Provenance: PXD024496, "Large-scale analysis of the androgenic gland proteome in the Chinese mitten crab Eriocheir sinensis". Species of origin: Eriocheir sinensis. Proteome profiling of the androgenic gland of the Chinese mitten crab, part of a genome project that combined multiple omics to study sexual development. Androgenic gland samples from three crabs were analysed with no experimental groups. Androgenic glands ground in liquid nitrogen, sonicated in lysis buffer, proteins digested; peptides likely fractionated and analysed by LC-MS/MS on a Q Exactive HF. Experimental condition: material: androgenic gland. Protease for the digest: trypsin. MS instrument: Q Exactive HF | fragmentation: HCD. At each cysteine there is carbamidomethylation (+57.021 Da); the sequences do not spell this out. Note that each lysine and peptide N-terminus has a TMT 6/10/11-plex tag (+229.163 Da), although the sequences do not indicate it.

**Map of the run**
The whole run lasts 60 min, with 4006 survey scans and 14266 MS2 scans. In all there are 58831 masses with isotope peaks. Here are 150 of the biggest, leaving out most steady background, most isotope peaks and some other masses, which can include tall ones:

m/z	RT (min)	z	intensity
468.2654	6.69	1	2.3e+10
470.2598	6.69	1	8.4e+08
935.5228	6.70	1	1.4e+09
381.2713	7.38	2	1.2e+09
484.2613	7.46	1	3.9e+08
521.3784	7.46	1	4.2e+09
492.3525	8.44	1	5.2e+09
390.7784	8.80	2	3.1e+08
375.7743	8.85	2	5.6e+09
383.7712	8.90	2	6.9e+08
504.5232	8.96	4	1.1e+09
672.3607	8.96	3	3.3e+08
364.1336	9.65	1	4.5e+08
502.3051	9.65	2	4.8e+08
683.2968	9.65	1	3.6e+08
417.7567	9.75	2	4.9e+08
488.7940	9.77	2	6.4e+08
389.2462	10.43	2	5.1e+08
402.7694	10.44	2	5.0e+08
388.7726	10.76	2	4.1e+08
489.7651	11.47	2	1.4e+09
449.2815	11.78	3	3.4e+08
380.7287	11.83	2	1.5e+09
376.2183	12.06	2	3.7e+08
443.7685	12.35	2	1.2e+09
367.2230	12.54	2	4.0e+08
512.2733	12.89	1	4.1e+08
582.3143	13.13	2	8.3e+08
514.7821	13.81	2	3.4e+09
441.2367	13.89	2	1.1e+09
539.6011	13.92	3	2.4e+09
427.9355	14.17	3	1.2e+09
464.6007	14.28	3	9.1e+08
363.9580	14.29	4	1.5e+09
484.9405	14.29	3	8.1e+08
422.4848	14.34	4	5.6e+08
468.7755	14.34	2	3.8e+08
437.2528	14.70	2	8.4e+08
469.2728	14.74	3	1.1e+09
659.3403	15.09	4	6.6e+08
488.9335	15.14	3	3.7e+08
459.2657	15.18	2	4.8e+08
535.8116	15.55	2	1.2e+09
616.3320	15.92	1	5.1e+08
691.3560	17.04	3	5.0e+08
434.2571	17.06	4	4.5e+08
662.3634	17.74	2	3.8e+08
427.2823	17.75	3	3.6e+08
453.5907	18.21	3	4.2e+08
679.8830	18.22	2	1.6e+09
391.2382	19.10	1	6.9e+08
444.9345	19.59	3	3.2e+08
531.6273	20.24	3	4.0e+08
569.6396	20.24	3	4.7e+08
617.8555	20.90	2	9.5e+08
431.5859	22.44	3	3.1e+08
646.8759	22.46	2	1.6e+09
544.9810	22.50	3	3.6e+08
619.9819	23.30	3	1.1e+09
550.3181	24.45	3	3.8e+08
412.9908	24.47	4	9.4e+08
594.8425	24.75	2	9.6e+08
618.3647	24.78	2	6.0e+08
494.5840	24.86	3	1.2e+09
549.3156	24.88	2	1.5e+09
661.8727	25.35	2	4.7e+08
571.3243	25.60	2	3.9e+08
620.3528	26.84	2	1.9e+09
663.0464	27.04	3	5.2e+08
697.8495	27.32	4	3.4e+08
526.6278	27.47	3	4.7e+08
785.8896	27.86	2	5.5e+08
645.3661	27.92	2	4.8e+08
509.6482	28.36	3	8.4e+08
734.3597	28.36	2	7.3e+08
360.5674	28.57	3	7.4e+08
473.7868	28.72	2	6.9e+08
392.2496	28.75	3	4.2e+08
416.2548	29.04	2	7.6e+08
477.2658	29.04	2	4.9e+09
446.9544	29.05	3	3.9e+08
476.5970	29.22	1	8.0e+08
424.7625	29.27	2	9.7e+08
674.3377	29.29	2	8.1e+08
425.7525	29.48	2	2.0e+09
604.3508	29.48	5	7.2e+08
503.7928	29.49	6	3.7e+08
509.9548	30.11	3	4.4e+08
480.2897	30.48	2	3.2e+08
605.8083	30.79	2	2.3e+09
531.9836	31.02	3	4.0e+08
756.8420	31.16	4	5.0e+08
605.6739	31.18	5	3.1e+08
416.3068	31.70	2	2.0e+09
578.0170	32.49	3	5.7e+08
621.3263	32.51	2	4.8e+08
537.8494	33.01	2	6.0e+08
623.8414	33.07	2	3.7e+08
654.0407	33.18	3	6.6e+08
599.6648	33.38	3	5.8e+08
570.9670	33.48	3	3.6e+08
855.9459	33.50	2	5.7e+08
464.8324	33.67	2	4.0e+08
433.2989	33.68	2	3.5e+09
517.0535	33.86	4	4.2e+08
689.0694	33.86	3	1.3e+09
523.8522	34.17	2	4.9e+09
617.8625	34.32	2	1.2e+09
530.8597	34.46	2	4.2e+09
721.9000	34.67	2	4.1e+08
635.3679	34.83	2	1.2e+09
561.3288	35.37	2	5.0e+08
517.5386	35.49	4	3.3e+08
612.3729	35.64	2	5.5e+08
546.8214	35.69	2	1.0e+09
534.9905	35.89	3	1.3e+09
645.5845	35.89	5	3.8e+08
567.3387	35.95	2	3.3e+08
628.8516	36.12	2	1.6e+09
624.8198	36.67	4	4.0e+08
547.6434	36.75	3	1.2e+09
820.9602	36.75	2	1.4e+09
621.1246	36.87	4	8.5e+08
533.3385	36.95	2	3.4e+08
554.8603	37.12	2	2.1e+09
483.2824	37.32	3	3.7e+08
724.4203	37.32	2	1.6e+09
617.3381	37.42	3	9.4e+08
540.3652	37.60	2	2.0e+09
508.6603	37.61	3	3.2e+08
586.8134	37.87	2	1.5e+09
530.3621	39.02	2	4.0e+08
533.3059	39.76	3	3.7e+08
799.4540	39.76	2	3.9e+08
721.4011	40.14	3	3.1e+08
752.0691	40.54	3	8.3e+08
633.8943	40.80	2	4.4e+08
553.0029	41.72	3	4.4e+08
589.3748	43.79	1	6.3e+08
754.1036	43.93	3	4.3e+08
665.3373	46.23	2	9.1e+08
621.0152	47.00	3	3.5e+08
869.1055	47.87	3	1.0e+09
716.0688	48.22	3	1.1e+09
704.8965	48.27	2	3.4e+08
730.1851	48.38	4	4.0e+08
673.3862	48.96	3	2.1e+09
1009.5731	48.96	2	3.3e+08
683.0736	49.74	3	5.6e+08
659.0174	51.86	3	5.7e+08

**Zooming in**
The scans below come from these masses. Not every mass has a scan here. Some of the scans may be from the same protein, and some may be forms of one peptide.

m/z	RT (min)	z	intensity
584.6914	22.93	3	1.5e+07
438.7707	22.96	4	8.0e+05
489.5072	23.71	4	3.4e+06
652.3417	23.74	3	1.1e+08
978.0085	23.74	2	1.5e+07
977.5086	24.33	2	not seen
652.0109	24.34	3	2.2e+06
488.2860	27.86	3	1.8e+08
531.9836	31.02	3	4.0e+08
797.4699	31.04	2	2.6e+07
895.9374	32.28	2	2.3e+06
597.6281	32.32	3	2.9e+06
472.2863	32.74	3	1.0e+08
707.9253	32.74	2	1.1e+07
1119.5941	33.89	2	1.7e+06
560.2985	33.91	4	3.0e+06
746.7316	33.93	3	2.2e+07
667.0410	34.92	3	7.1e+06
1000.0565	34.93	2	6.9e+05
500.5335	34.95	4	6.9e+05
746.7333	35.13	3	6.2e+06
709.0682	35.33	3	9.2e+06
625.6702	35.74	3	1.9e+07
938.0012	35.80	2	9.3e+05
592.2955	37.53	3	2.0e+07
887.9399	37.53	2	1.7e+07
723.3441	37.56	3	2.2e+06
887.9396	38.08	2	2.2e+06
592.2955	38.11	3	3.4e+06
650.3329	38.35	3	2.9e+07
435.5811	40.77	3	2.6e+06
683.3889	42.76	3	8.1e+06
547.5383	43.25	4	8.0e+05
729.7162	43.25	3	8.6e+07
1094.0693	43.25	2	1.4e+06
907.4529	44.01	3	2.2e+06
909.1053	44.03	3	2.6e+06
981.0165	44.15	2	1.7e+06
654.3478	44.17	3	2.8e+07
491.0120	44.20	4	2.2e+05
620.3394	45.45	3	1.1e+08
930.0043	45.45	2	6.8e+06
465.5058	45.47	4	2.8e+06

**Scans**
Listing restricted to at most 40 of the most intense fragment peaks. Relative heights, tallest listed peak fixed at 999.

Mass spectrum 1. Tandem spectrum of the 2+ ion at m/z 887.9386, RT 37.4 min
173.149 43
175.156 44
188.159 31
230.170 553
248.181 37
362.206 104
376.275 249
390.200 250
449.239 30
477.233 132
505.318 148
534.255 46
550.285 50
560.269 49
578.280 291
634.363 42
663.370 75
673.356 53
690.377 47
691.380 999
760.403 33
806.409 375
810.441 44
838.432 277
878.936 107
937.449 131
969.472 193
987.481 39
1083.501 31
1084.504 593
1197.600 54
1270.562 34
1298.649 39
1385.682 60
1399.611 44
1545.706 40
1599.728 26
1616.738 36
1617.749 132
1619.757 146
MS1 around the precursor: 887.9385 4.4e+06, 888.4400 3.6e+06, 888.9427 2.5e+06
Top candidate: CSTIFMN(deam)GEEK (confidence 0.99)
Peaks accounted for: 691.380 y(4); 1084.504 b(7); 230.170 whole tag; 806.409 y(5); 578.280 b(3); 838.432 b(5); 390.200 b(1); 376.275 y(1); 969.472 b(6); 505.318 y(2); 477.233 b(2); 937.449 y(6); 878.936 parent-H2O 2+; 362.206 a(1); 1385.682 y(10); 1197.600 y(8); 673.356 b(4)-H2O; 550.285 a(3); 560.269 b(3)-H2O; 1399.611 b(10); 810.441 a(5); 634.363 y(3); 1298.649 y(9); 1270.562 b(9); 449.239 a(2)

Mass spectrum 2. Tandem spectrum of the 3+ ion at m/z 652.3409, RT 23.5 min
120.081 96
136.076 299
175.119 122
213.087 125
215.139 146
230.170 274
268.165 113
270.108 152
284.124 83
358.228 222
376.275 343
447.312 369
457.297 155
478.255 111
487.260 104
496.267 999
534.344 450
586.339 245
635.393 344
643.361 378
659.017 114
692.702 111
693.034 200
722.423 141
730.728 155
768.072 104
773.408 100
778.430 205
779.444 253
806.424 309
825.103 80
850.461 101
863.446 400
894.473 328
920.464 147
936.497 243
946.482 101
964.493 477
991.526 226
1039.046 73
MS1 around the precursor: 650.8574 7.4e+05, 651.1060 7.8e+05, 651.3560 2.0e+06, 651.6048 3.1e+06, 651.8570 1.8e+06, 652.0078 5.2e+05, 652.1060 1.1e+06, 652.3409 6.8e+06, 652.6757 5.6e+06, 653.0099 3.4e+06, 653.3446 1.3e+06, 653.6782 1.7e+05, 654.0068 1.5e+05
Top candidate: QVEGYGTPN(deam)GSTSAK (confidence 0.90)
Peaks accounted for: 496.267 y(8) 2+; 964.493 b(7); 534.344 y(3); 863.446 b(6); 643.361 b(4); 447.312 y(2); 635.393 y(4); 376.275 y(1); 894.473 y(7); 806.424 b(5); 136.076 imm Y; 230.170 whole tag; 779.444 y(6); 586.339 b(3); 936.497 a(7); 991.526 y(8); 358.228 b(1); 778.430 a(5); 457.297 b(2); 270.108 PN(deam)G internal; 722.423 y(5); 213.087 PN(deam) internal; 487.260 y(8)-H2O 2+; 946.482 b(7)-H2O

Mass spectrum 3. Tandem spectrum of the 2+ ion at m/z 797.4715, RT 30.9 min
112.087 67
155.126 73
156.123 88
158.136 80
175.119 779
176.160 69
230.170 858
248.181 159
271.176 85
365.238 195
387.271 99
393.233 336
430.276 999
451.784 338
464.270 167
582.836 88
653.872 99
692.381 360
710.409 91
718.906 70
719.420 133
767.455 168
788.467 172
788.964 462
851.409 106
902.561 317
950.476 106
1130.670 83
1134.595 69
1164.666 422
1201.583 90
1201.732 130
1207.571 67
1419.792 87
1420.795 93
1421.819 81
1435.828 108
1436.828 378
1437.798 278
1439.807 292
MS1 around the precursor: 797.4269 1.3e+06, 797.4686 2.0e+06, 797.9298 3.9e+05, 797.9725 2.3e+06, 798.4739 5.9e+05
Top candidate: YALDKDAALR (confidence 0.98)
Peaks accounted for: 430.276 y(4); 230.170 whole tag; 175.119 y(1); 788.964 parent-NH3 2+; 1164.666 b(6); 692.381 b(4); 451.784 y(6) 2+; 393.233 b(1); 902.561 y(6); 365.238 a(1); 788.467 parent-H2O 2+; 464.270 b(2); 653.872 b(8) 2+; 710.409 b(9) 2+; 582.836 b(6) 2+; 271.176 y(2)-NH3; 1130.670 y(8); 112.087 imm R-NH3

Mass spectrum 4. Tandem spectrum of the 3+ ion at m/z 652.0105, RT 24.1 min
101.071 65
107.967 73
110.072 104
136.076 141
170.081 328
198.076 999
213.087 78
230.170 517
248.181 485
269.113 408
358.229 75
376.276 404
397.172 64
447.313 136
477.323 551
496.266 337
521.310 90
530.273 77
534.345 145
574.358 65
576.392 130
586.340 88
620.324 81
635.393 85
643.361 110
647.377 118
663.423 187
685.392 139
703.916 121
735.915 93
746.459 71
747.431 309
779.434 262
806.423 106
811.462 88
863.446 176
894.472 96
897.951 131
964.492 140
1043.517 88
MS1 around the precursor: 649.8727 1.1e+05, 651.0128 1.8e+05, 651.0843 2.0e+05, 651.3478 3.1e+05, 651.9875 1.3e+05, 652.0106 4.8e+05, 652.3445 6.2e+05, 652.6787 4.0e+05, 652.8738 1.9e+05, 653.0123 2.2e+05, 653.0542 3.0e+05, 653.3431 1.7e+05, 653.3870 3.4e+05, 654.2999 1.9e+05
Relative to scan 2, this peptide measures about 0.99 Da lighter. Recurring here: scan 2's b(4), b(5), b(6), b(7), y(1), y(2), y(3) and y(4).
Top candidate: QVEGYGTPNGSTSAK (confidence 0.99)
Peaks accounted for: 230.170 whole tag; 376.276 y(1); 863.446 b(6); 534.345 y(3); 136.076 imm Y; 964.492 b(7); 447.313 y(2); 643.361 b(4); 806.423 b(5); 586.340 b(3); 635.393 y(4); 358.229 b(1); 101.071 imm Q

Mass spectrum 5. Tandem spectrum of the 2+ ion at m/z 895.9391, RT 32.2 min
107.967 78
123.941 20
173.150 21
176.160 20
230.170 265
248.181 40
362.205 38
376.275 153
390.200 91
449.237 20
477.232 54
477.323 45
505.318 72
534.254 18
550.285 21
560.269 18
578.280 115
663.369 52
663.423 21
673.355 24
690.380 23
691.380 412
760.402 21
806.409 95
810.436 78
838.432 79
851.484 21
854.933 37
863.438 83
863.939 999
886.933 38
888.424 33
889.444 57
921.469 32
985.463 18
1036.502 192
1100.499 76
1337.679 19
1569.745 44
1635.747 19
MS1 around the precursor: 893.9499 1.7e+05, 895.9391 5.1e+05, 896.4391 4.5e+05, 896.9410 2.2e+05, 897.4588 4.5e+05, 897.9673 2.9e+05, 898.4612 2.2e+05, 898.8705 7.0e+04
Relative to scan 1, the neutral mass is about 16.00 Da heavier. Shared peaks include that scan's b(1), b(2), b(3), b(5), y(1), y(2), y(4) and y(5). Moved by the same mass: that scan's b(6) to 985.463, b(7) to 1100.499.
Top candidate: CSTIFM(ox)N(deam)GEEK (confidence 0.99)
Peaks accounted for: 863.939 parent-CH4SO 2+; 691.380 y(4); 230.170 whole tag; 1036.502 b(7)-CH4SO; 376.275 y(1); 578.280 b(3); 806.409 y(5); 390.200 b(1); 838.432 b(5); 810.436 a(5); 1100.499 b(7); 505.318 y(2); 889.444 y(6)-CH4SO; 477.232 b(2); 362.205 a(1); 886.933 parent-H2O 2+; 921.469 b(6)-CH4SO; 673.355 b(4)-H2O; 550.285 a(3); 449.237 a(2); 1337.679 y(10)-CH4SO; 560.269 b(3)-H2O; 985.463 b(6)

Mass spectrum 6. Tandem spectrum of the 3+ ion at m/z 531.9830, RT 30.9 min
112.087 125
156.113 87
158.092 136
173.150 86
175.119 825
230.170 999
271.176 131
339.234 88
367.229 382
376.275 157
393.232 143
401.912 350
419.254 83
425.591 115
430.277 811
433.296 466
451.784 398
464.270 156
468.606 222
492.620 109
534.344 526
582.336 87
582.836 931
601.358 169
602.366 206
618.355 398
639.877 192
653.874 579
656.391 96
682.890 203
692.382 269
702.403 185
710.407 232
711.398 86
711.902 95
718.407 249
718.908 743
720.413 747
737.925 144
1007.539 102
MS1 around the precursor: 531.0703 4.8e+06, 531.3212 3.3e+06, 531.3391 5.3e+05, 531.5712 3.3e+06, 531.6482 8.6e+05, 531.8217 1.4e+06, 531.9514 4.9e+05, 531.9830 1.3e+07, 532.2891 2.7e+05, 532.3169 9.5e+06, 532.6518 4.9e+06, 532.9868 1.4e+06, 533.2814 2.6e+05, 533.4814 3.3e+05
The same neutral mass as scan 3, in a different charge state and at about the same time. The peaks in common include that scan's b(1), b(2), b(4), b(6) 2+, b(8) 2+, y(1), y(4) and y(6) 2+.
Top candidate: YALDKDAALR (confidence 0.99)
Peaks accounted for: 230.170 whole tag; 582.836 b(6) 2+; 175.119 y(1); 430.277 y(4); 653.874 b(8) 2+; 451.784 y(6) 2+; 618.355 b(7) 2+; 692.382 b(4); 601.358 y(9) 2+; 464.270 b(2); 393.232 b(1); 158.092 y(1)-NH3; 271.176 y(2)-NH3; 112.087 imm R-NH3

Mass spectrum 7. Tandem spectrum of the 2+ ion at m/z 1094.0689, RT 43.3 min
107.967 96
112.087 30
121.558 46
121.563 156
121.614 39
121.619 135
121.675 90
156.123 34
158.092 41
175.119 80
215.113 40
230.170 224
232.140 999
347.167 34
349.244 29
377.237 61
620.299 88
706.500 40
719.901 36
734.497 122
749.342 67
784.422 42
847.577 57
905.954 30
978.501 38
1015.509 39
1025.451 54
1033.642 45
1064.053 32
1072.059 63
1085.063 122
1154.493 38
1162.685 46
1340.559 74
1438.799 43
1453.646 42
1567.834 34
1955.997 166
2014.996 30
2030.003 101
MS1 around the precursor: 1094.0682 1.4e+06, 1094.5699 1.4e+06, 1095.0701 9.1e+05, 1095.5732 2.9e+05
Top candidate: FKLGEEFEETTADGR (confidence 0.99)
Peaks accounted for: 232.140 y(2); 230.170 whole tag; 1955.997 b(13); 1085.063 parent-H2O 2+; 734.497 b(2); 620.299 y(6); 175.119 y(1); 1340.559 y(12); 749.342 y(7); 377.237 b(1); 847.577 b(3); 1025.451 y(9); 1162.685 b(6); 1033.642 b(5); 1438.799 b(8); 784.422 b(9) 2+; 1453.646 y(13); 158.092 y(1)-NH3; 215.113 y(2)-NH3; 706.500 a(2); 1154.493 y(10); 978.501 b(13) 2+; 719.901 b(8) 2+; 1567.834 b(9); 347.167 y(3); 112.087 imm R-NH3; 905.954 y(14) 2+; 349.244 a(1)

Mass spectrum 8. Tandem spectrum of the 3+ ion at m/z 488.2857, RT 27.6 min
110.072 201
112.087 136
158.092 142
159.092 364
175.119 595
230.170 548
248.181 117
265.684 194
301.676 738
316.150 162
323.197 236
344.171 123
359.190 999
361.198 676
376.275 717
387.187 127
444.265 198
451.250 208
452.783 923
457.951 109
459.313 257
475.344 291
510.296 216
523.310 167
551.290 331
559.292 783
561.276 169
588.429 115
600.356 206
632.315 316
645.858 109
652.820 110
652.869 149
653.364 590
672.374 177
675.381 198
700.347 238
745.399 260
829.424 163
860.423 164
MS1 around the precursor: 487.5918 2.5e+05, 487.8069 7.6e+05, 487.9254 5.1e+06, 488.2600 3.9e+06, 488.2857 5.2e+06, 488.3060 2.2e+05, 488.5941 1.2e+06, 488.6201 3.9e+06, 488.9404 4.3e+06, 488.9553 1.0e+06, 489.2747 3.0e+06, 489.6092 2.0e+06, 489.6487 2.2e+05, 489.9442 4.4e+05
Top candidate: VDDIVCKR (confidence 0.65)
Peaks accounted for: 452.783 y(5) 2+; 559.292 b(3); 175.119 y(1); 230.170 whole tag; 510.296 y(6) 2+; 444.265 b(2); 675.381 y(3)-NH3; 672.374 b(4); 158.092 y(1)-NH3; 112.087 imm R-NH3

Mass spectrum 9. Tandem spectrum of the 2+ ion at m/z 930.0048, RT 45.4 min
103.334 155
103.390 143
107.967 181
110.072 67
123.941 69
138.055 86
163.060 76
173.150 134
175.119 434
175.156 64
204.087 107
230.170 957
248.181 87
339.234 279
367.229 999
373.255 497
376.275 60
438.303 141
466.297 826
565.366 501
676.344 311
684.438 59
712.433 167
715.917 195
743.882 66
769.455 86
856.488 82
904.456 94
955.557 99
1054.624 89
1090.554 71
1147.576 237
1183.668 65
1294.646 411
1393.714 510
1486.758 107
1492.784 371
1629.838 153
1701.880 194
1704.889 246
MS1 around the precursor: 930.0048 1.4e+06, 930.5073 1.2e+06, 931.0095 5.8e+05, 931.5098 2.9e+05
Top candidate: HVVFGSVVEGMDVVR (confidence 0.99)
Peaks accounted for: 367.229 b(1); 230.170 whole tag; 466.297 b(2); 1393.714 y(13); 565.366 b(3); 373.255 y(3); 175.119 y(1); 1294.646 y(12); 1492.784 y(14); 676.344 y(6); 339.234 a(1); 1147.576 y(11); 712.433 b(4); 438.303 a(2); 1486.758 b(12); 955.557 b(7); 904.456 y(8); 1054.624 b(8); 769.455 b(5); 856.488 b(6); 1090.554 y(10); 110.072 imm H; 743.882 b(12) 2+; 1183.668 b(9); 684.438 a(4)

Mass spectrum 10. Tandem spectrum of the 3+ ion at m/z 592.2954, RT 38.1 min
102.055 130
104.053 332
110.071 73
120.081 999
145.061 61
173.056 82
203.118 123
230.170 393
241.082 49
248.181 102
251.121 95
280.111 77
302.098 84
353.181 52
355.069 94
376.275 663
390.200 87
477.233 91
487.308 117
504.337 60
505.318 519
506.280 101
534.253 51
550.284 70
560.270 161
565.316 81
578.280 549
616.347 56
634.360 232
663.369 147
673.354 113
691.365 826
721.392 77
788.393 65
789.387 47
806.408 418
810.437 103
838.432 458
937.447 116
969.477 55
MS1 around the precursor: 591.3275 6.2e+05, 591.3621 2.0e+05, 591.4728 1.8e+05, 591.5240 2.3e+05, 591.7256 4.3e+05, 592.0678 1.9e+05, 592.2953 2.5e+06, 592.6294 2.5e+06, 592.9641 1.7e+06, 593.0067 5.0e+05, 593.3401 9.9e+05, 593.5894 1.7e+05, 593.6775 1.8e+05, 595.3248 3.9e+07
Same neutral mass as scan 1, at another charge. Shared peaks include scan 1's b(3), b(5), b(6), y(1), y(2), y(3), y(5) and y(6).
Top candidate: CSTIFMN(deam)GEEK (confidence 0.95)
Peaks accounted for: 120.081 imm F; 691.365 b(4); 376.275 y(1); 578.280 b(3); 505.318 y(2); 838.432 b(5); 806.408 y(5); 230.170 whole tag; 104.053 imm M; 634.360 y(3); 560.270 b(3)-H2O; 663.369 a(4); 102.055 imm E; 487.308 y(2)-H2O; 937.447 y(6); 673.354 b(4)-H2O; 810.437 a(5); 477.233 b(2); 390.200 b(1); 302.098 N(deam)GE internal; 173.056 N(deam)G internal; 550.284 a(3); 788.393 y(5)-H2O; 145.061 N(deam)G-CO internal; 616.347 y(3)-H2O; 969.477 b(6); 534.253 y(7)-NH3 2+; 789.387 y(5)-NH3

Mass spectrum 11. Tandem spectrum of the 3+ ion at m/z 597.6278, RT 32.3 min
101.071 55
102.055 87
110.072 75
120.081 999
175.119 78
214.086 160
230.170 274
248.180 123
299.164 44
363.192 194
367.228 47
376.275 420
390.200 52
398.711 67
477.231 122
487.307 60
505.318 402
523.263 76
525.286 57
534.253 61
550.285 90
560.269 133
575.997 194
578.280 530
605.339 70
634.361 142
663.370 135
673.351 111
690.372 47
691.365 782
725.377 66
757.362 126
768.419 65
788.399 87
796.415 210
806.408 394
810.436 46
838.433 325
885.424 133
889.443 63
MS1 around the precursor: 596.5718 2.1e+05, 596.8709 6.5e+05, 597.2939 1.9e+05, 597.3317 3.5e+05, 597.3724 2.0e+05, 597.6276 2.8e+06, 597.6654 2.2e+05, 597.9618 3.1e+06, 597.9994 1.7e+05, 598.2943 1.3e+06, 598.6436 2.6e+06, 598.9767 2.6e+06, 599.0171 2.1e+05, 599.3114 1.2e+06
The same neutral mass as scan 5, in a different charge state and at about the same time. The peaks in common include that scan's b(1), b(2), b(3), b(5), y(1), y(2) and y(5).
Top candidate: CSTIFM(ox)N(deam)GEEK (confidence 0.90)
Peaks accounted for: 120.081 imm F; 691.365 b(4); 578.280 b(3); 376.275 y(1); 505.318 y(2); 806.408 y(5); 838.433 b(5); 230.170 whole tag; 634.361 y(3); 663.370 a(4); 560.269 b(3)-H2O; 477.231 b(2); 673.351 b(4)-H2O; 550.285 a(3); 788.399 y(5)-H2O; 102.055 imm E; 889.443 y(6)-CH4SO; 487.307 y(2)-H2O; 390.200 b(1); 810.436 a(5)

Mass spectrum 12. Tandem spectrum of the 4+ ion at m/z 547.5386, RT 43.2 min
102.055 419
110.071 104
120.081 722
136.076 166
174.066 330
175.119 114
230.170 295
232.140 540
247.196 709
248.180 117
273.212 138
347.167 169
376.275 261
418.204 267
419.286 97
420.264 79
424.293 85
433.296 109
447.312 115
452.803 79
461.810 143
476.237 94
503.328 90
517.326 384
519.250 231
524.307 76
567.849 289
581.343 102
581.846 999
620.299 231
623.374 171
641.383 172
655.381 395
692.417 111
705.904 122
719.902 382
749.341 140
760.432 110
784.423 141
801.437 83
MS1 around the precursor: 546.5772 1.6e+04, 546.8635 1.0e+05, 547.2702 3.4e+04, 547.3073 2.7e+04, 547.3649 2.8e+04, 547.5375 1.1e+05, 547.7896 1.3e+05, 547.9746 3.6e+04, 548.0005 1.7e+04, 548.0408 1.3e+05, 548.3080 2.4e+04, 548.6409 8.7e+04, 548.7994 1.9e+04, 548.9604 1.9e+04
The same neutral mass as scan 7, in a different charge state and at about the same time. Shared peaks include that scan's b(8) 2+, b(9) 2+, y(1), y(2), y(3), y(6) and y(7).
Top candidate: FKLGEEFEETTADGR (confidence 0.99)
Peaks accounted for: 581.846 b(6) 2+; 120.081 imm F; 232.140 y(2); 102.055 imm E; 655.381 b(7) 2+; 517.326 b(5) 2+; 719.902 b(8) 2+; 230.170 whole tag; 418.204 y(4); 620.299 y(6); 519.250 y(5); 347.167 y(3); 784.423 b(9) 2+; 749.341 y(7); 175.119 y(1); 424.293 b(3) 2+; 452.803 b(4) 2+

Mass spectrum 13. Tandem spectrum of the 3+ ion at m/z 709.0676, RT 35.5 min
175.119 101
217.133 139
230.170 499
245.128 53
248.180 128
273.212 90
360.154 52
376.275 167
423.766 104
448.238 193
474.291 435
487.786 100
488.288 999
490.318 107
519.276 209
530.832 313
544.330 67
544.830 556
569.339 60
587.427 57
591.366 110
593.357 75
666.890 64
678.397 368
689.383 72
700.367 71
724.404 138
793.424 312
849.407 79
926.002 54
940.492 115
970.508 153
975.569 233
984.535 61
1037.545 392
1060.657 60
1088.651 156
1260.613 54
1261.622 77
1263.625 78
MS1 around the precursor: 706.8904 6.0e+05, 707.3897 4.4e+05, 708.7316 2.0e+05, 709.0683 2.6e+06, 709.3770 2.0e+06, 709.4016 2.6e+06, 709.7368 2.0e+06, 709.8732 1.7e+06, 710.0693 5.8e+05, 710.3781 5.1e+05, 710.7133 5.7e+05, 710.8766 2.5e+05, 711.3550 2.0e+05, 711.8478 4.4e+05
Top candidate: KVCEIPFN(deam)STNK (confidence 0.99)
Peaks accounted for: 488.288 b(4) 2+; 544.830 b(5) 2+; 230.170 whole tag; 1037.545 y(7); 678.397 y(4); 793.424 y(5); 975.569 b(4); 519.276 y(7) 2+; 376.275 y(1); 1088.651 b(5); 217.133 PF-CO internal; 724.404 b(8) 2+; 940.492 y(6); 591.366 y(3); 490.318 y(2); 423.766 b(3) 2+; 593.357 b(6) 2+; 666.890 b(7) 2+; 1060.657 a(5); 587.427 b(1); 245.128 PF internal; 360.154 PFN(deam) internal

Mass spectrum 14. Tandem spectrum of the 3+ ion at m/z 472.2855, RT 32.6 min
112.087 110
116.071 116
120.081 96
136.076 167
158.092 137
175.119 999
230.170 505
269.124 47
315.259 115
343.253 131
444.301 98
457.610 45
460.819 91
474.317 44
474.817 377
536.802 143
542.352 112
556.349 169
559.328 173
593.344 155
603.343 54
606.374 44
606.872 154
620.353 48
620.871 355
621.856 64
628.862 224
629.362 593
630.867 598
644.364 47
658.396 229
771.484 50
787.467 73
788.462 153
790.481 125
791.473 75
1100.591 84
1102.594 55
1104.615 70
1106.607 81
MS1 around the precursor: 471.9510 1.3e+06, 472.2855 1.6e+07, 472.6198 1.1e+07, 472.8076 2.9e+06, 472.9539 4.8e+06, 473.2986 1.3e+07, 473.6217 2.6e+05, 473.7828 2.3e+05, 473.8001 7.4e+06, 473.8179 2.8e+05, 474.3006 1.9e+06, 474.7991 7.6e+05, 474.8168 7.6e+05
Top candidate: LTFKYER (confidence 0.95)
Peaks accounted for: 175.119 y(1); 230.170 whole tag; 474.817 b(4) 2+; 620.871 b(6) 2+; 556.349 b(5) 2+; 136.076 imm Y; 536.802 y(6) 2+; 158.092 y(1)-NH3; 343.253 b(1); 315.259 a(1); 112.087 imm R-NH3; 444.301 b(2); 120.081 imm F

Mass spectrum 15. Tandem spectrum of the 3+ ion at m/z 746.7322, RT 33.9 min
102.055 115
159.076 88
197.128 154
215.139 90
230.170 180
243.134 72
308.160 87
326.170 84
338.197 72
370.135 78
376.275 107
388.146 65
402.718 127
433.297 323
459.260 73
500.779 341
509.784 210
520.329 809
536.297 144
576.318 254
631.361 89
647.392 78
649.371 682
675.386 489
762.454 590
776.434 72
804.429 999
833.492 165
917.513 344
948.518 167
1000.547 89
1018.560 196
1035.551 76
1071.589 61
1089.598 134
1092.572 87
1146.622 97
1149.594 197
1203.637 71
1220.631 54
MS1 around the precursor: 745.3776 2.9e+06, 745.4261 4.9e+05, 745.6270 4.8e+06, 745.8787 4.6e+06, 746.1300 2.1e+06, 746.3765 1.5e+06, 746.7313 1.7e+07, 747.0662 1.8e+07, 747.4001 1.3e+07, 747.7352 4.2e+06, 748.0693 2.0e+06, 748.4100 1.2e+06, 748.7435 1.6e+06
Top candidate: TSTGVEITAGGSN(deam)ALESGK (confidence 0.99)
Peaks accounted for: 804.429 b(6); 520.329 y(3); 649.371 y(4); 762.454 y(5); 675.386 b(5); 917.513 b(7); 433.297 y(2); 576.318 b(4); 1149.594 y(10); 1018.560 b(8); 230.170 whole tag; 948.518 y(7); 833.492 y(6); 197.128 IT-H2O internal; 1089.598 b(9); 102.055 imm E; 376.275 y(1); 1146.622 b(10); 215.139 IT internal; 1000.547 b(8)-H2O; 631.361 y(4)-H2O; 159.076 TG internal; 1092.572 y(9); 647.392 a(5); 1035.551 y(8); 776.434 a(6); 243.134 EI internal; 1203.637 b(11); 1071.589 b(9)-H2O; 1220.631 y(11)

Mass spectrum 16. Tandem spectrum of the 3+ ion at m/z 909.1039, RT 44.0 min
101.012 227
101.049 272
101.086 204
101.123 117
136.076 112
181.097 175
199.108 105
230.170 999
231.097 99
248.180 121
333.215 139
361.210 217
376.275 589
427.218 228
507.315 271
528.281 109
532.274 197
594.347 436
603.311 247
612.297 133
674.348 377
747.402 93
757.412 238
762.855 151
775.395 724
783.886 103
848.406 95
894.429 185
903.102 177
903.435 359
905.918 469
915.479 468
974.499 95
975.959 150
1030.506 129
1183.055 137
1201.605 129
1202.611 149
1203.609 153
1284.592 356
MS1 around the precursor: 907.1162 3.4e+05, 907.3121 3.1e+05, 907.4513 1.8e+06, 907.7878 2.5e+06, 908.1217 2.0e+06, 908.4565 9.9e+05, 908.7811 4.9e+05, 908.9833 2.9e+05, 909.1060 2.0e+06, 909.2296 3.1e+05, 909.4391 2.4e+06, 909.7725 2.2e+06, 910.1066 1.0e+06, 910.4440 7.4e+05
Top candidate: MGNAATPTVEITEEDGTYSMK with a sodium ion in place of a proton (+21.982 Da); the site is not settled (confidence 0.90)
Peaks accounted for: 230.170 whole tag; 775.395 b(6); 376.275 y(1); 915.479 y(6); 594.347 y(3); 674.348 b(5); 903.435 parent-NH3 3+; 507.315 y(2); 603.311 b(4); 757.412 y(4); 427.218 PTVE internal; 361.210 b(1); 532.274 b(3); 903.102 parent-H2O 3+; 181.097 TP-H2O internal; 1203.609 b(10) 13C2; 762.855 y(11) 2+; 975.959 y(15) 2+; 1202.611 b(10) 13C; 333.215 a(1); 1183.055 y(20) 2+; 1201.605 b(10); 1030.506 y(7); 136.076 imm Y; 199.108 TP internal; 231.097 TE internal; 747.402 a(6)

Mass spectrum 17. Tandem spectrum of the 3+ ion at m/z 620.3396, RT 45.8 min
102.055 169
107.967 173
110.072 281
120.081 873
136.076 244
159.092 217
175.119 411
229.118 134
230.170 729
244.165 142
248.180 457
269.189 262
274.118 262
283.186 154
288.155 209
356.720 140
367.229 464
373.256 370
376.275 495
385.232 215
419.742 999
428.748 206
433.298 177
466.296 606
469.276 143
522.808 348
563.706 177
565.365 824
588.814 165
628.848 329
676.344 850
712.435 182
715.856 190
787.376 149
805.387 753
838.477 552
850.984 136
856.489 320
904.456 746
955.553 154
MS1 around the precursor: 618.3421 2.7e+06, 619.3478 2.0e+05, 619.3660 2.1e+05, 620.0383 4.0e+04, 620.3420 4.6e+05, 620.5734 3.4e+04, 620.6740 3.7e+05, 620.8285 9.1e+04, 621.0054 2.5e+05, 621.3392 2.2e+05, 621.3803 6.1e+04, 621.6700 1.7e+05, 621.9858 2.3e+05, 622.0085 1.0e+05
The same neutral mass as scan 9, in a different charge state and at about the same time. Recurring here: that scan's b(3), b(4), b(6), b(7), y(1), y(3), y(6) and y(8).
Top candidate: HVVFGSVVEGMDVVR (confidence 0.99)
Peaks accounted for: 419.742 b(6)-H2O 2+; 120.081 imm F; 676.344 y(6); 565.365 b(3); 805.387 y(7); 904.456 y(8); 230.170 whole tag; 466.296 b(2); 838.477 b(6)-H2O; 367.229 b(1); 175.119 y(1); 373.256 y(3); 856.489 b(6); 110.072 imm H; 385.232 b(5) 2+; 428.748 b(6) 2+; 712.435 b(4); 102.055 imm E; 283.186 b(3) 2+; 955.553 b(7); 787.376 y(7)-H2O; 469.276 b(7)-H2O 2+; 356.720 b(4) 2+; 229.118 VE internal

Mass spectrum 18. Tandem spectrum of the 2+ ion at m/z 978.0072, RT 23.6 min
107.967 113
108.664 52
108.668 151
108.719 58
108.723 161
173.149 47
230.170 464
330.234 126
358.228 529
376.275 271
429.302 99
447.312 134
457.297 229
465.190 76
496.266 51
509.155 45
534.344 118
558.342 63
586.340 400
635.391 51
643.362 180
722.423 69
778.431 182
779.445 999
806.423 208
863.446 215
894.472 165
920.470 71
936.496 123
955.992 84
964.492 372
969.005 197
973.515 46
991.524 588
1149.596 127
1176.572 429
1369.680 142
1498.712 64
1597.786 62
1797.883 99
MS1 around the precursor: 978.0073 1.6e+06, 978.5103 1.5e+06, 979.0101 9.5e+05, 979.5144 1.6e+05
The same neutral mass as scan 2, in a different charge state and at about the same time. The peaks in common include scan 2's y(2), y(3), y(4), y(5), y(6), y(7), y(8) and y(8) 2+.
Top candidate: QVEGYGTPN(deam)GSTSAK (confidence 0.99)
Peaks accounted for: 779.445 y(6); 991.524 y(8); 358.228 b(1); 230.170 whole tag; 1176.572 b(9); 586.340 b(3); 964.492 b(7); 376.275 y(1); 457.297 b(2); 863.446 b(6); 806.423 b(5); 969.005 parent-H2O 2+; 778.431 a(5); 643.362 b(4); 894.472 y(7); 1369.680 y(12); 447.312 y(2); 1149.596 y(10); 330.234 a(1); 936.496 a(7); 534.344 y(3); 429.302 a(2); 722.423 y(5); 1498.712 y(13); 558.342 a(3); 1597.786 y(14); 496.266 y(8) 2+; 635.391 y(4); 973.515 y(8)-H2O

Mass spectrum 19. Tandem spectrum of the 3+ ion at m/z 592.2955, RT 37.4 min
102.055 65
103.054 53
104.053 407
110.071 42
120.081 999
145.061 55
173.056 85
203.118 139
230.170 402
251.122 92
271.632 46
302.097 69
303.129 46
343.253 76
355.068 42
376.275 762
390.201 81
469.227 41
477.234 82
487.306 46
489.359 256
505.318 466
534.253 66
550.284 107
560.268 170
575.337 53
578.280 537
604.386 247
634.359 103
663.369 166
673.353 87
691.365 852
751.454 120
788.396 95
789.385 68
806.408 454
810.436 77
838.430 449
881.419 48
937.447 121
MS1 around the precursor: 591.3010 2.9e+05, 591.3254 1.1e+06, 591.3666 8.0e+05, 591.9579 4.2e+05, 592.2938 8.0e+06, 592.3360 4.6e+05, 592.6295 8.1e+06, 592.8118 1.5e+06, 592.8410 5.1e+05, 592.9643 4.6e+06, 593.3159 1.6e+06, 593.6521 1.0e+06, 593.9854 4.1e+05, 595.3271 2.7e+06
Same precursor as scan 10. Shared peaks include that scan's b(3), b(4), b(5), y(1), y(2), y(3), y(5) and y(6).
Top candidate: CSTIFMN(deam)GEEK (confidence 0.90)
Peaks accounted for: 120.081 imm F; 691.365 b(4); 376.275 y(1); 578.280 b(3); 505.318 y(2); 806.408 y(5); 838.430 b(5); 104.053 imm M; 230.170 whole tag; 560.268 b(3)-H2O; 663.369 a(4); 937.447 y(6); 550.284 a(3); 634.359 y(3); 788.396 y(5)-H2O; 673.353 b(4)-H2O; 173.056 N(deam)G internal; 477.234 b(2); 390.201 b(1); 810.436 a(5); 302.097 N(deam)GE internal; 789.385 y(5)-NH3; 534.253 y(7)-NH3 2+; 102.055 imm E; 145.061 N(deam)G-CO internal; 487.306 y(2)-H2O; 469.227 y(6) 2+

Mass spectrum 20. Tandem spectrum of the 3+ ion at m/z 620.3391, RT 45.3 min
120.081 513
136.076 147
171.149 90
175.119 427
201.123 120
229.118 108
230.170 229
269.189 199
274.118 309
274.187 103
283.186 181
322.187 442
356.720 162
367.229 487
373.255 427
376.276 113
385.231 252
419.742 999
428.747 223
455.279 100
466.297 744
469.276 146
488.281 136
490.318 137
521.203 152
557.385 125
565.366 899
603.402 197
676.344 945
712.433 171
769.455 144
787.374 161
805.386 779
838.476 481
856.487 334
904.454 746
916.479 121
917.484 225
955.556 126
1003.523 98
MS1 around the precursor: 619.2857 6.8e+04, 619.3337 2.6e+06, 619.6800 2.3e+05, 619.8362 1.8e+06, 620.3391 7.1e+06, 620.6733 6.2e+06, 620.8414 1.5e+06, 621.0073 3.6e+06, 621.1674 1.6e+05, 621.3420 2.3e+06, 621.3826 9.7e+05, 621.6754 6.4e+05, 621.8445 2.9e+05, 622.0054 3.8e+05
The same neutral mass as scan 9, at another charge and at about the same time. Shared peaks include scan 9's b(4), b(5), b(6), b(7), y(1), y(3), y(6) and y(8).
Top candidate: HVVFGSVVEGMDVVR (confidence 0.99)
Peaks accounted for: 419.742 b(6)-H2O 2+; 676.344 y(6); 565.366 b(3); 805.386 y(7); 904.454 y(8); 466.297 b(2); 120.081 imm F; 367.229 b(1); 838.476 b(6)-H2O; 175.119 y(1); 373.255 y(3); 856.487 b(6); 385.231 b(5) 2+; 230.170 whole tag; 428.747 b(6) 2+; 283.186 b(3) 2+; 712.433 b(4); 356.720 b(4) 2+; 787.374 y(7)-H2O; 469.276 b(7)-H2O 2+; 769.455 b(5); 488.281 y(4); 955.556 b(7); 201.123 VE-CO internal; 229.118 VE internal; 274.187 y(2); 1003.523 y(9)

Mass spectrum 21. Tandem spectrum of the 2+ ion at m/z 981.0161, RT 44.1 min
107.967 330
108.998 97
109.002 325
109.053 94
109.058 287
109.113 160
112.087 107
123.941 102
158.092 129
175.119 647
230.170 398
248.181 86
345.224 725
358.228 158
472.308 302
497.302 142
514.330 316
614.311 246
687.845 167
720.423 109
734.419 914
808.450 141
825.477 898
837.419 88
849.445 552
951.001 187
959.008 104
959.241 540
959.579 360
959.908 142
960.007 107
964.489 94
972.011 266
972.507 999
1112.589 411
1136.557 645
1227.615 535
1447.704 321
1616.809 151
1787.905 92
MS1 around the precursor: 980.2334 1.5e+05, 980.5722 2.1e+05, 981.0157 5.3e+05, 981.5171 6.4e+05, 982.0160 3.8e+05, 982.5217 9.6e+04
Top candidate: QRPVDTADDFIEGLR (confidence 0.99)
Peaks accounted for: 972.507 parent-NH3 2+; 734.419 y(6); 825.477 b(5); 345.224 y(3); 175.119 y(1); 1136.557 y(10); 849.445 y(7); 1227.615 b(9); 1112.589 b(8); 230.170 whole tag; 1447.704 y(13); 514.330 b(2); 972.011 parent-H2O 2+; 614.311 b(9) 2+; 687.845 b(10) 2+; 358.228 b(1); 1616.809 b(12); 497.302 b(2)-NH3; 808.450 b(5)-NH3; 158.092 y(1)-NH3; 112.087 imm R-NH3; 837.419 b(13) 2+

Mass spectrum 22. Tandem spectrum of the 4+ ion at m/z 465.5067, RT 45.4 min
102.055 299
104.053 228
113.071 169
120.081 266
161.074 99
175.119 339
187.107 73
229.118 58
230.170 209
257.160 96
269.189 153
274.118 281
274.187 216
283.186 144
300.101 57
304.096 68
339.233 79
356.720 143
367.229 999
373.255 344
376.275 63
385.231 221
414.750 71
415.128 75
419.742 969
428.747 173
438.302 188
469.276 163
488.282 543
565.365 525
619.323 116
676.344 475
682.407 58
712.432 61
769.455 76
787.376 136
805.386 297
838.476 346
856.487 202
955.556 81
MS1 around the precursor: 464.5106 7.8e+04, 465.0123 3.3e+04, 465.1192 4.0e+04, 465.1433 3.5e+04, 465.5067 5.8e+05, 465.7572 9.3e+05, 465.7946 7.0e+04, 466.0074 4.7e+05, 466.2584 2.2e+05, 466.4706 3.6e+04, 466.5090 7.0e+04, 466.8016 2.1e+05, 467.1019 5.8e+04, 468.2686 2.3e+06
The same neutral mass as scan 17, in a different charge state and at about the same time. Recurring here: that scan's b(5) 2+, b(6), b(6) 2+, b(7), y(1), y(3), y(6) and y(7).
Top candidate: HVVFGSVVEGMDVVR (confidence 0.99)
Peaks accounted for: 367.229 b(1); 419.742 b(6)-H2O 2+; 488.282 y(4); 565.365 b(3); 676.344 y(6); 838.476 b(6)-H2O; 373.255 y(3); 175.119 y(1); 102.055 imm E; 805.386 y(7); 120.081 imm F; 104.053 imm M; 385.231 b(5) 2+; 274.187 y(2); 230.170 whole tag; 856.487 b(6); 438.302 a(2); 428.747 b(6) 2+; 469.276 b(7)-H2O 2+; 283.186 b(3) 2+; 356.720 b(4) 2+; 787.376 y(7)-H2O; 619.323 y(5); 257.160 y(2)-NH3; 955.556 b(7); 339.233 a(1); 769.455 b(5); 187.107 SV internal; 304.096 GMD internal; 712.432 b(4); 229.118 VE internal

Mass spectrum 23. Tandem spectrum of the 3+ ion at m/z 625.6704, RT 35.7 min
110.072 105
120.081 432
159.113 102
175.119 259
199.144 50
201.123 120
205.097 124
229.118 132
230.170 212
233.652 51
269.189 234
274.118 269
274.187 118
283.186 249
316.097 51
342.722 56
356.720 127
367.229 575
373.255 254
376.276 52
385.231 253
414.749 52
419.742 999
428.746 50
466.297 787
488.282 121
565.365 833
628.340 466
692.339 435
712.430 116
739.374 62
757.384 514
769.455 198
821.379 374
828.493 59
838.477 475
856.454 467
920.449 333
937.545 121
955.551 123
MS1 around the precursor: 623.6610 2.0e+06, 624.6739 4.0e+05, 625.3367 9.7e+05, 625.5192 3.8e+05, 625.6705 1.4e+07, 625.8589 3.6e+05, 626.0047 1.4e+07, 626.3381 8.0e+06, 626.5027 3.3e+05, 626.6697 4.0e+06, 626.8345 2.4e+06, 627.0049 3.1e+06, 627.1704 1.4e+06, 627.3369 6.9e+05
Against scan 22, the neutral mass is about 15.99 Da heavier. Recurring here: that scan's b(5), b(5) 2+, b(6) 2+, b(7), y(1), y(2), y(3) and y(4). Shifted by that mass: scan 22's y(6) to 692.339, y(7) to 821.379.
Top candidate: HVVFGSVVEGM(ox)DVVR (confidence 0.99)
Peaks accounted for: 419.742 b(6)-H2O 2+; 565.365 b(3); 466.297 b(2); 367.229 b(1); 757.384 y(7)-CH4SO; 838.477 b(6)-H2O; 856.454 y(8)-CH4SO; 628.340 y(6)-CH4SO; 692.339 y(6); 120.081 imm F; 821.379 y(7); 920.449 y(8); 175.119 y(1); 373.255 y(3); 385.231 b(5) 2+; 283.186 b(3) 2+; 230.170 whole tag; 769.455 b(5); 229.118 VE internal; 356.720 b(4) 2+; 205.097 FG internal; 955.551 b(7); 937.545 b(7)-H2O; 488.282 y(4); 201.123 VE-CO internal; 274.187 y(2); 712.430 b(4); 110.072 imm H; 233.652 b(2) 2+; 199.144 VV internal; 428.746 b(6) 2+

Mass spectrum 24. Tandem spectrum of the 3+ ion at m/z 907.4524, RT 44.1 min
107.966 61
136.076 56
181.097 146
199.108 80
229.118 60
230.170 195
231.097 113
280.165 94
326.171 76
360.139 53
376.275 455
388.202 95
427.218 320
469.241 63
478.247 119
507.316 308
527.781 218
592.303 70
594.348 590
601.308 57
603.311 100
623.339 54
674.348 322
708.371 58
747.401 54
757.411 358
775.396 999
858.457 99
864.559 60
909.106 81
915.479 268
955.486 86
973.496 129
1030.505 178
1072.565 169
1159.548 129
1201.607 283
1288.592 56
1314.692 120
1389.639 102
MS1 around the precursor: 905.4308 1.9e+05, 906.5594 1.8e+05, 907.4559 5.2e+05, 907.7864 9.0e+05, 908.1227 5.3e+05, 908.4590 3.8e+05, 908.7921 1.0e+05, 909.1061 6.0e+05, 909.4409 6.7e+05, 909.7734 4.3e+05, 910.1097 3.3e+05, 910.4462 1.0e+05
Top candidate: MGNAATP(ox)TVEITEEDGTYSMK selected as M+1 (confidence 0.90)
Peaks accounted for: 775.396 b(6); 594.348 y(3); 376.275 y(1); 757.411 y(4); 674.348 b(5); 507.316 y(2); 915.479 y(6); 230.170 whole tag; 1030.505 y(7); 1159.548 y(8); 231.097 TE internal; 1389.639 y(10); 603.311 b(4); 858.457 y(5); 229.118 VE internal; 1288.592 y(9); 136.076 imm Y; 747.401 a(6); 360.139 TEE internal

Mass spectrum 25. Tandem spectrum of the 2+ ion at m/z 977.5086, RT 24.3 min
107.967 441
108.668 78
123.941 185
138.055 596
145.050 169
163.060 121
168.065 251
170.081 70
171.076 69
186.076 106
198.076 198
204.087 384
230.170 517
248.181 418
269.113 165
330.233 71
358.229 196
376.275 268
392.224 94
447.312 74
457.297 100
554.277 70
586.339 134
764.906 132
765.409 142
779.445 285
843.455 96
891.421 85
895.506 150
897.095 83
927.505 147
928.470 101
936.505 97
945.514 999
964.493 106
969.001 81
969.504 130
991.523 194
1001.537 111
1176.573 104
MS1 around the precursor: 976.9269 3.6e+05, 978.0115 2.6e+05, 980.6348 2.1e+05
Same neutral mass as scan 4, in a different charge state and at about the same time. Recurring here: that scan's b(1), b(3), b(7), y(1) and y(2).
Top candidate: QVEGYGTPNGSTSAK (confidence 0.90)
Peaks accounted for: 230.170 whole tag; 779.445 y(6); 376.275 y(1); 358.229 b(1); 586.339 b(3); 969.504 parent-NH3 2+ 13C; 964.493 b(7); 457.297 b(2); 969.001 parent-NH3 2+; 447.312 y(2); 330.233 a(1)

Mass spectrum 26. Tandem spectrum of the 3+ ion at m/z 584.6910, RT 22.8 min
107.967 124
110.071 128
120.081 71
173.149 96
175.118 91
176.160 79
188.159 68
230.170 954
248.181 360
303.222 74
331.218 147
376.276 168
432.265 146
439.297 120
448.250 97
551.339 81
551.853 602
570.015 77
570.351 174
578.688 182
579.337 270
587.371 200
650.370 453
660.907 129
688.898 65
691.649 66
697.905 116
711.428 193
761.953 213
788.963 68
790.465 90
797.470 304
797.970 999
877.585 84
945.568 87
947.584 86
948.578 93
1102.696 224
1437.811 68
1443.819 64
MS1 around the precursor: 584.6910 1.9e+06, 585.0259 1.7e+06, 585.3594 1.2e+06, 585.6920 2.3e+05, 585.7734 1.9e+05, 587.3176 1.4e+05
Top candidate: TTFAPQSGKK (confidence 0.99)
Peaks accounted for: 230.170 whole tag; 551.853 y(6) 2+; 650.370 b(4); 579.337 b(3); 1102.696 y(6); 587.371 y(7) 2+; 711.428 y(9) 2+; 578.688 parent-H2O 3+; 376.276 y(1); 331.218 b(1); 432.265 b(2); 660.907 y(8) 2+; 439.297 y(4) 2+; 877.585 y(4); 551.339 a(3); 303.222 a(1); 120.081 imm F; 688.898 b(9) 2+

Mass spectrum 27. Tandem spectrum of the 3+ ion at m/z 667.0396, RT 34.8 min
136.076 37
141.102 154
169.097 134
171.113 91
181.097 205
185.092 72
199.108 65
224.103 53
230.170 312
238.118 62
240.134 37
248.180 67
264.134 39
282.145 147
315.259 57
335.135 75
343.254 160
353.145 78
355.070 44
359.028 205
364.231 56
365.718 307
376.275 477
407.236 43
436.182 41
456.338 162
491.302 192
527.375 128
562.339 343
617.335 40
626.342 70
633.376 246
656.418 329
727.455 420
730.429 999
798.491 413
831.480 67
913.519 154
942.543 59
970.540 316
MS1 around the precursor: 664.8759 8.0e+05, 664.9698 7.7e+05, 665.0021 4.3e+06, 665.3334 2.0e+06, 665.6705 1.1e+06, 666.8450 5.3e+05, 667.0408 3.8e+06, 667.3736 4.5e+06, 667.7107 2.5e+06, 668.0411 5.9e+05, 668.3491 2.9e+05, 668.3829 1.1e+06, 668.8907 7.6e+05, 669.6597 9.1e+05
Top candidate: IIAEAAN(deam)GPTTPAADK (confidence 0.99)
Peaks accounted for: 730.429 y(5); 376.275 y(1); 727.455 b(5); 798.491 b(6); 562.339 y(3); 656.418 b(4); 970.540 b(8); 230.170 whole tag; 365.718 y(5) 2+; 633.376 y(4); 181.097 PT-H2O internal; 491.302 y(2); 456.338 b(2); 343.254 b(1); 141.102 PA-CO internal; 913.519 b(7); 169.097 PA internal; 527.375 b(3); 171.113 PT-CO internal; 831.480 y(6); 199.108 PT internal; 942.543 a(8); 315.259 a(1); 407.236 y(6)-H2O 2+; 240.134 PAA internal

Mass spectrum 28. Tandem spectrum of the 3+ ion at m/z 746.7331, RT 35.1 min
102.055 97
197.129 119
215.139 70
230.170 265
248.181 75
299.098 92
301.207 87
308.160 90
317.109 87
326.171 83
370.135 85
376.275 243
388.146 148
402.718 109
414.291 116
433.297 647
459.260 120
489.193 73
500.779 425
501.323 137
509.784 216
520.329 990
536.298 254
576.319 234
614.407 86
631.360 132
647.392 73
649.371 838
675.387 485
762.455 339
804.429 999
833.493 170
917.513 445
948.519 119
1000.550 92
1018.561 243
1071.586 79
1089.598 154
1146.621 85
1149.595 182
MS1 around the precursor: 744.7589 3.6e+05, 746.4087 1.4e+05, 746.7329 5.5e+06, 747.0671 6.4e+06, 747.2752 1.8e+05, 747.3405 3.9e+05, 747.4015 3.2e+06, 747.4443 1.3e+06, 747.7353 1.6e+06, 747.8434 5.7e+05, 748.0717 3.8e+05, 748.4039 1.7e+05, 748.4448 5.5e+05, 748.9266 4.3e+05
The same precursor as scan 15. Recurring here: that scan's y(1), y(2), y(3), y(4), y(5), y(6), y(7) and y(10).
Top candidate: TSTGVEITAGGSN(deam)ALESGK (confidence 0.98)
Peaks accounted for: 804.429 b(6); 520.329 y(3); 649.371 y(4); 433.297 y(2); 675.387 b(5); 917.513 b(7); 762.455 y(5); 230.170 whole tag; 1018.561 b(8); 376.275 y(1); 576.319 b(4); 1149.595 y(10); 833.493 y(6); 1089.598 b(9); 631.360 y(4)-H2O; 948.519 y(7); 197.129 IT-H2O internal; 102.055 imm E; 1000.550 b(8)-H2O; 317.109 GGSN(deam) internal; 1146.621 b(10); 1071.586 b(9)-H2O; 647.392 a(5); 215.139 IT internal

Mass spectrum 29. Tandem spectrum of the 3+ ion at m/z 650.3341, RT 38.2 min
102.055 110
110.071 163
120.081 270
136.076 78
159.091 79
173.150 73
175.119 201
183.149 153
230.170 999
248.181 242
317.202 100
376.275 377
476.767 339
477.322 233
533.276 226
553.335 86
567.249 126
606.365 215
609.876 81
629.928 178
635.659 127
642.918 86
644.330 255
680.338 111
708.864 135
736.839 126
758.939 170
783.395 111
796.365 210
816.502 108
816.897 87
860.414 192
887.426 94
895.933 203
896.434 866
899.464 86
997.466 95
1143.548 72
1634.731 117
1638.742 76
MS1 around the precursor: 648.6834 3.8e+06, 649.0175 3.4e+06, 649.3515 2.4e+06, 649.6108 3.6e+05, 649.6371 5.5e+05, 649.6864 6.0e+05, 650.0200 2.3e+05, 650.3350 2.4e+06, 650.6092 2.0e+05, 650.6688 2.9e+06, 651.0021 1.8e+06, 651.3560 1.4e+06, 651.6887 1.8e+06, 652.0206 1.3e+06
Top candidate: no confident match

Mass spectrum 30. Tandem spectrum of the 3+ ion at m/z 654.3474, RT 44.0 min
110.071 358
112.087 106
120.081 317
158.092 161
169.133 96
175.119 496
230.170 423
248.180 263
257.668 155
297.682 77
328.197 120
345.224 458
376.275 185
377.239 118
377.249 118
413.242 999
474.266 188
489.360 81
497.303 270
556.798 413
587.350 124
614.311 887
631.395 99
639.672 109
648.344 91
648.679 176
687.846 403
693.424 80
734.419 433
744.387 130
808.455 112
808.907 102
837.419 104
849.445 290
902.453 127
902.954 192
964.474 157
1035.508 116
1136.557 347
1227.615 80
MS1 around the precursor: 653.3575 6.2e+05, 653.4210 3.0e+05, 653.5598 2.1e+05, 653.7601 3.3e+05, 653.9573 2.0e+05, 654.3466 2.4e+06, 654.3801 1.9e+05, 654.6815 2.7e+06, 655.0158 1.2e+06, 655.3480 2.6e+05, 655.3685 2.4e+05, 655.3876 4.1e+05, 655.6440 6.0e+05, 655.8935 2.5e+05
The same neutral mass as scan 21, at another charge and at about the same time. Recurring here: scan 21's b(9) 2+, b(10) 2+, b(13) 2+, y(1), y(3), y(6), y(7) and y(10).
Top candidate: QRPVDTADDFIEGLR (confidence 0.99)
Peaks accounted for: 413.242 b(5) 2+; 614.311 b(9) 2+; 175.119 y(1); 345.224 y(3); 734.419 y(6); 230.170 whole tag; 556.798 b(8) 2+; 687.846 b(10) 2+; 1136.557 y(10); 120.081 imm F; 849.445 y(7); 497.303 b(2)-NH3; 474.266 y(4); 648.679 parent-H2O 3+ 13C; 158.092 y(1)-NH3; 964.474 y(8); 257.668 b(2) 2+; 744.387 b(11) 2+; 587.350 y(5); 328.197 y(3)-NH3; 1035.508 y(9); 808.455 b(5)-NH3; 112.087 imm R-NH3; 837.419 b(13) 2+; 808.907 b(12) 2+; 648.344 parent-H2O 3+; 693.424 b(4)-NH3; 1227.615 b(9); 297.682 b(3)-NH3 2+

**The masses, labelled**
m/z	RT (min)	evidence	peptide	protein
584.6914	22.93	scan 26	TTFAPQSGKK	Voltage-dependent anion-selective channel (D9IG67)
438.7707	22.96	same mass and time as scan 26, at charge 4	TTFAPQSGKK	Voltage-dependent anion-selective channel (D9IG67)
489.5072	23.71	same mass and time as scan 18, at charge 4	QVEGYGTPN(deam)GSTSAK	Peptidyl-prolyl cis-trans isomerase (F5ANJ0)
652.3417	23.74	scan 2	QVEGYGTPN(deam)GSTSAK	Peptidyl-prolyl cis-trans isomerase (F5ANJ0)
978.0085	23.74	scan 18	QVEGYGTPN(deam)GSTSAK	Peptidyl-prolyl cis-trans isomerase (F5ANJ0)
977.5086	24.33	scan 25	QVEGYGTPNGSTSAK	Peptidyl-prolyl cis-trans isomerase (F5ANJ0)
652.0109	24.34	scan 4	QVEGYGTPNGSTSAK	Peptidyl-prolyl cis-trans isomerase (F5ANJ0)
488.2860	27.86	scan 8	VDDIVCKR (uncertain)	FABP, if the peptide is right
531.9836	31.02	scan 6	YALDKDAALR	Voltage-dependent anion-selective channel (D9IG67)
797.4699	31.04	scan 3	YALDKDAALR	Voltage-dependent anion-selective channel (D9IG67)
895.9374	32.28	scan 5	CSTIFM(ox)N(deam)GEEK	Sodium/potassium-transporting ATPase subunit alpha (R4VGQ9)
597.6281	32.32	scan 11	CSTIFM(ox)N(deam)GEEK	Sodium/potassium-transporting ATPase subunit alpha (R4VGQ9)
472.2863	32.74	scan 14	LTFKYER	glutamate dehydrogenase [NAD(P)(+)] (G3M5H4)
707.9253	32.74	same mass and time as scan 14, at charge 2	LTFKYER	glutamate dehydrogenase [NAD(P)(+)] (G3M5H4)
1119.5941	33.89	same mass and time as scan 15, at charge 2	TSTGVEITAGGSN(deam)ALESGK	Voltage-dependent anion-selective channel (D9IG67)
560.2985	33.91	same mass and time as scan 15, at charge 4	TSTGVEITAGGSN(deam)ALESGK	Voltage-dependent anion-selective channel (D9IG67)
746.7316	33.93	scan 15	TSTGVEITAGGSN(deam)ALESGK	Voltage-dependent anion-selective channel (D9IG67)
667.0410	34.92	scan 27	IIAEAAN(deam)GPTTPAADK	glutamate dehydrogenase [NAD(P)(+)] (G3M5H4)
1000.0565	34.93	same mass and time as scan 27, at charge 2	IIAEAAN(deam)GPTTPAADK	glutamate dehydrogenase [NAD(P)(+)] (G3M5H4)
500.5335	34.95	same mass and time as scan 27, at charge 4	IIAEAAN(deam)GPTTPAADK	glutamate dehydrogenase [NAD(P)(+)] (G3M5H4)
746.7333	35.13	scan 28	TSTGVEITAGGSN(deam)ALESGK	Voltage-dependent anion-selective channel (D9IG67)
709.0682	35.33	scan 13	KVCEIPFN(deam)STNK	Sodium/potassium-transporting ATPase subunit alpha (R4VGQ9)
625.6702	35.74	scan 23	HVVFGSVVEGM(ox)DVVR	Peptidyl-prolyl cis-trans isomerase (F5ANJ0)
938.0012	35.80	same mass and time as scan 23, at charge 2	HVVFGSVVEGM(ox)DVVR	Peptidyl-prolyl cis-trans isomerase (F5ANJ0)
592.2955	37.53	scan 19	CSTIFMN(deam)GEEK	Sodium/potassium-transporting ATPase subunit alpha (R4VGQ9)
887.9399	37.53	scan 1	CSTIFMN(deam)GEEK	Sodium/potassium-transporting ATPase subunit alpha (R4VGQ9)
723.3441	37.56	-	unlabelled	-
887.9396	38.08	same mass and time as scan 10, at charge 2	CSTIFMN(deam)GEEK	Sodium/potassium-transporting ATPase subunit alpha (R4VGQ9)
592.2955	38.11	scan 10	CSTIFMN(deam)GEEK	Sodium/potassium-transporting ATPase subunit alpha (R4VGQ9)
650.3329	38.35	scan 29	unlabelled	-
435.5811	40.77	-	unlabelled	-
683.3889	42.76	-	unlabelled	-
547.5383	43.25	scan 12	FKLGEEFEETTADGR	FABP
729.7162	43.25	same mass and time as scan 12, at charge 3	FKLGEEFEETTADGR	FABP
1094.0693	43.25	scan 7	FKLGEEFEETTADGR	FABP
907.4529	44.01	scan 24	MGNAATP(ox)TVEITEEDGTYSMK selected as M+1	FABP
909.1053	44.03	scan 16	MGNAATPTVEITEEDGTYSMK plus a sodium ion in place of a proton (+21.982 Da), site not determined	FABP
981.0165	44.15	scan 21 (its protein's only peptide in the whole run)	QRPVDTADDFIEGLR	Myosin essential light chain (I6LKT3) (rests on one peptide)
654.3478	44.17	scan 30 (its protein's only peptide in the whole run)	QRPVDTADDFIEGLR	Myosin essential light chain (I6LKT3) (rests on one peptide)
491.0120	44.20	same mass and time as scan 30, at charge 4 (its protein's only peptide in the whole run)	QRPVDTADDFIEGLR	Myosin essential light chain (I6LKT3) (rests on one peptide)
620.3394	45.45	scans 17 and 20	HVVFGSVVEGMDVVR	Peptidyl-prolyl cis-trans isomerase (F5ANJ0)
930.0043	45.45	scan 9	HVVFGSVVEGMDVVR	Peptidyl-prolyl cis-trans isomerase (F5ANJ0)
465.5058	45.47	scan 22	HVVFGSVVEGMDVVR	Peptidyl-prolyl cis-trans isomerase (F5ANJ0)

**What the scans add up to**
- Scans 1, 5, 10, 11, 13 and 19: 2 peptides of Sodium/potassium-transporting ATPase subunit alpha (R4VGQ9, Eriocheir sinensis). These scans cover residues 490-501 and 532-542 of its 1037 residues.
- Scans 2, 4, 9, 17, 18, 20, 22, 23 and 25: 2 peptides of Peptidyl-prolyl cis-trans isomerase (F5ANJ0, Eriocheir sinensis). These scans cover residues 126-155 of its 164 residues.
- Scans 3, 6, 15, 26 and 28: 3 peptides of Voltage-dependent anion-selective channel (D9IG67, Eriocheir sinensis). These scans cover residues 34-52, 100-109 and 224-233 of its 282 residues.
- Scans 7, 12, 16 and 24: 2 peptides of Fatty acid binding protein (FABP, F1B289, Eriocheir sinensis). These scans cover residues 32-52 and 64-78 of its 136 residues. Scan 8 may belong here too.
- Scans 14 and 27: 2 peptides of glutamate dehydrogenase [NAD(P)(+)] (G3M5H4, Eriocheir sinensis). These scans cover residues 406-421 and 460-466 of its 564 residues.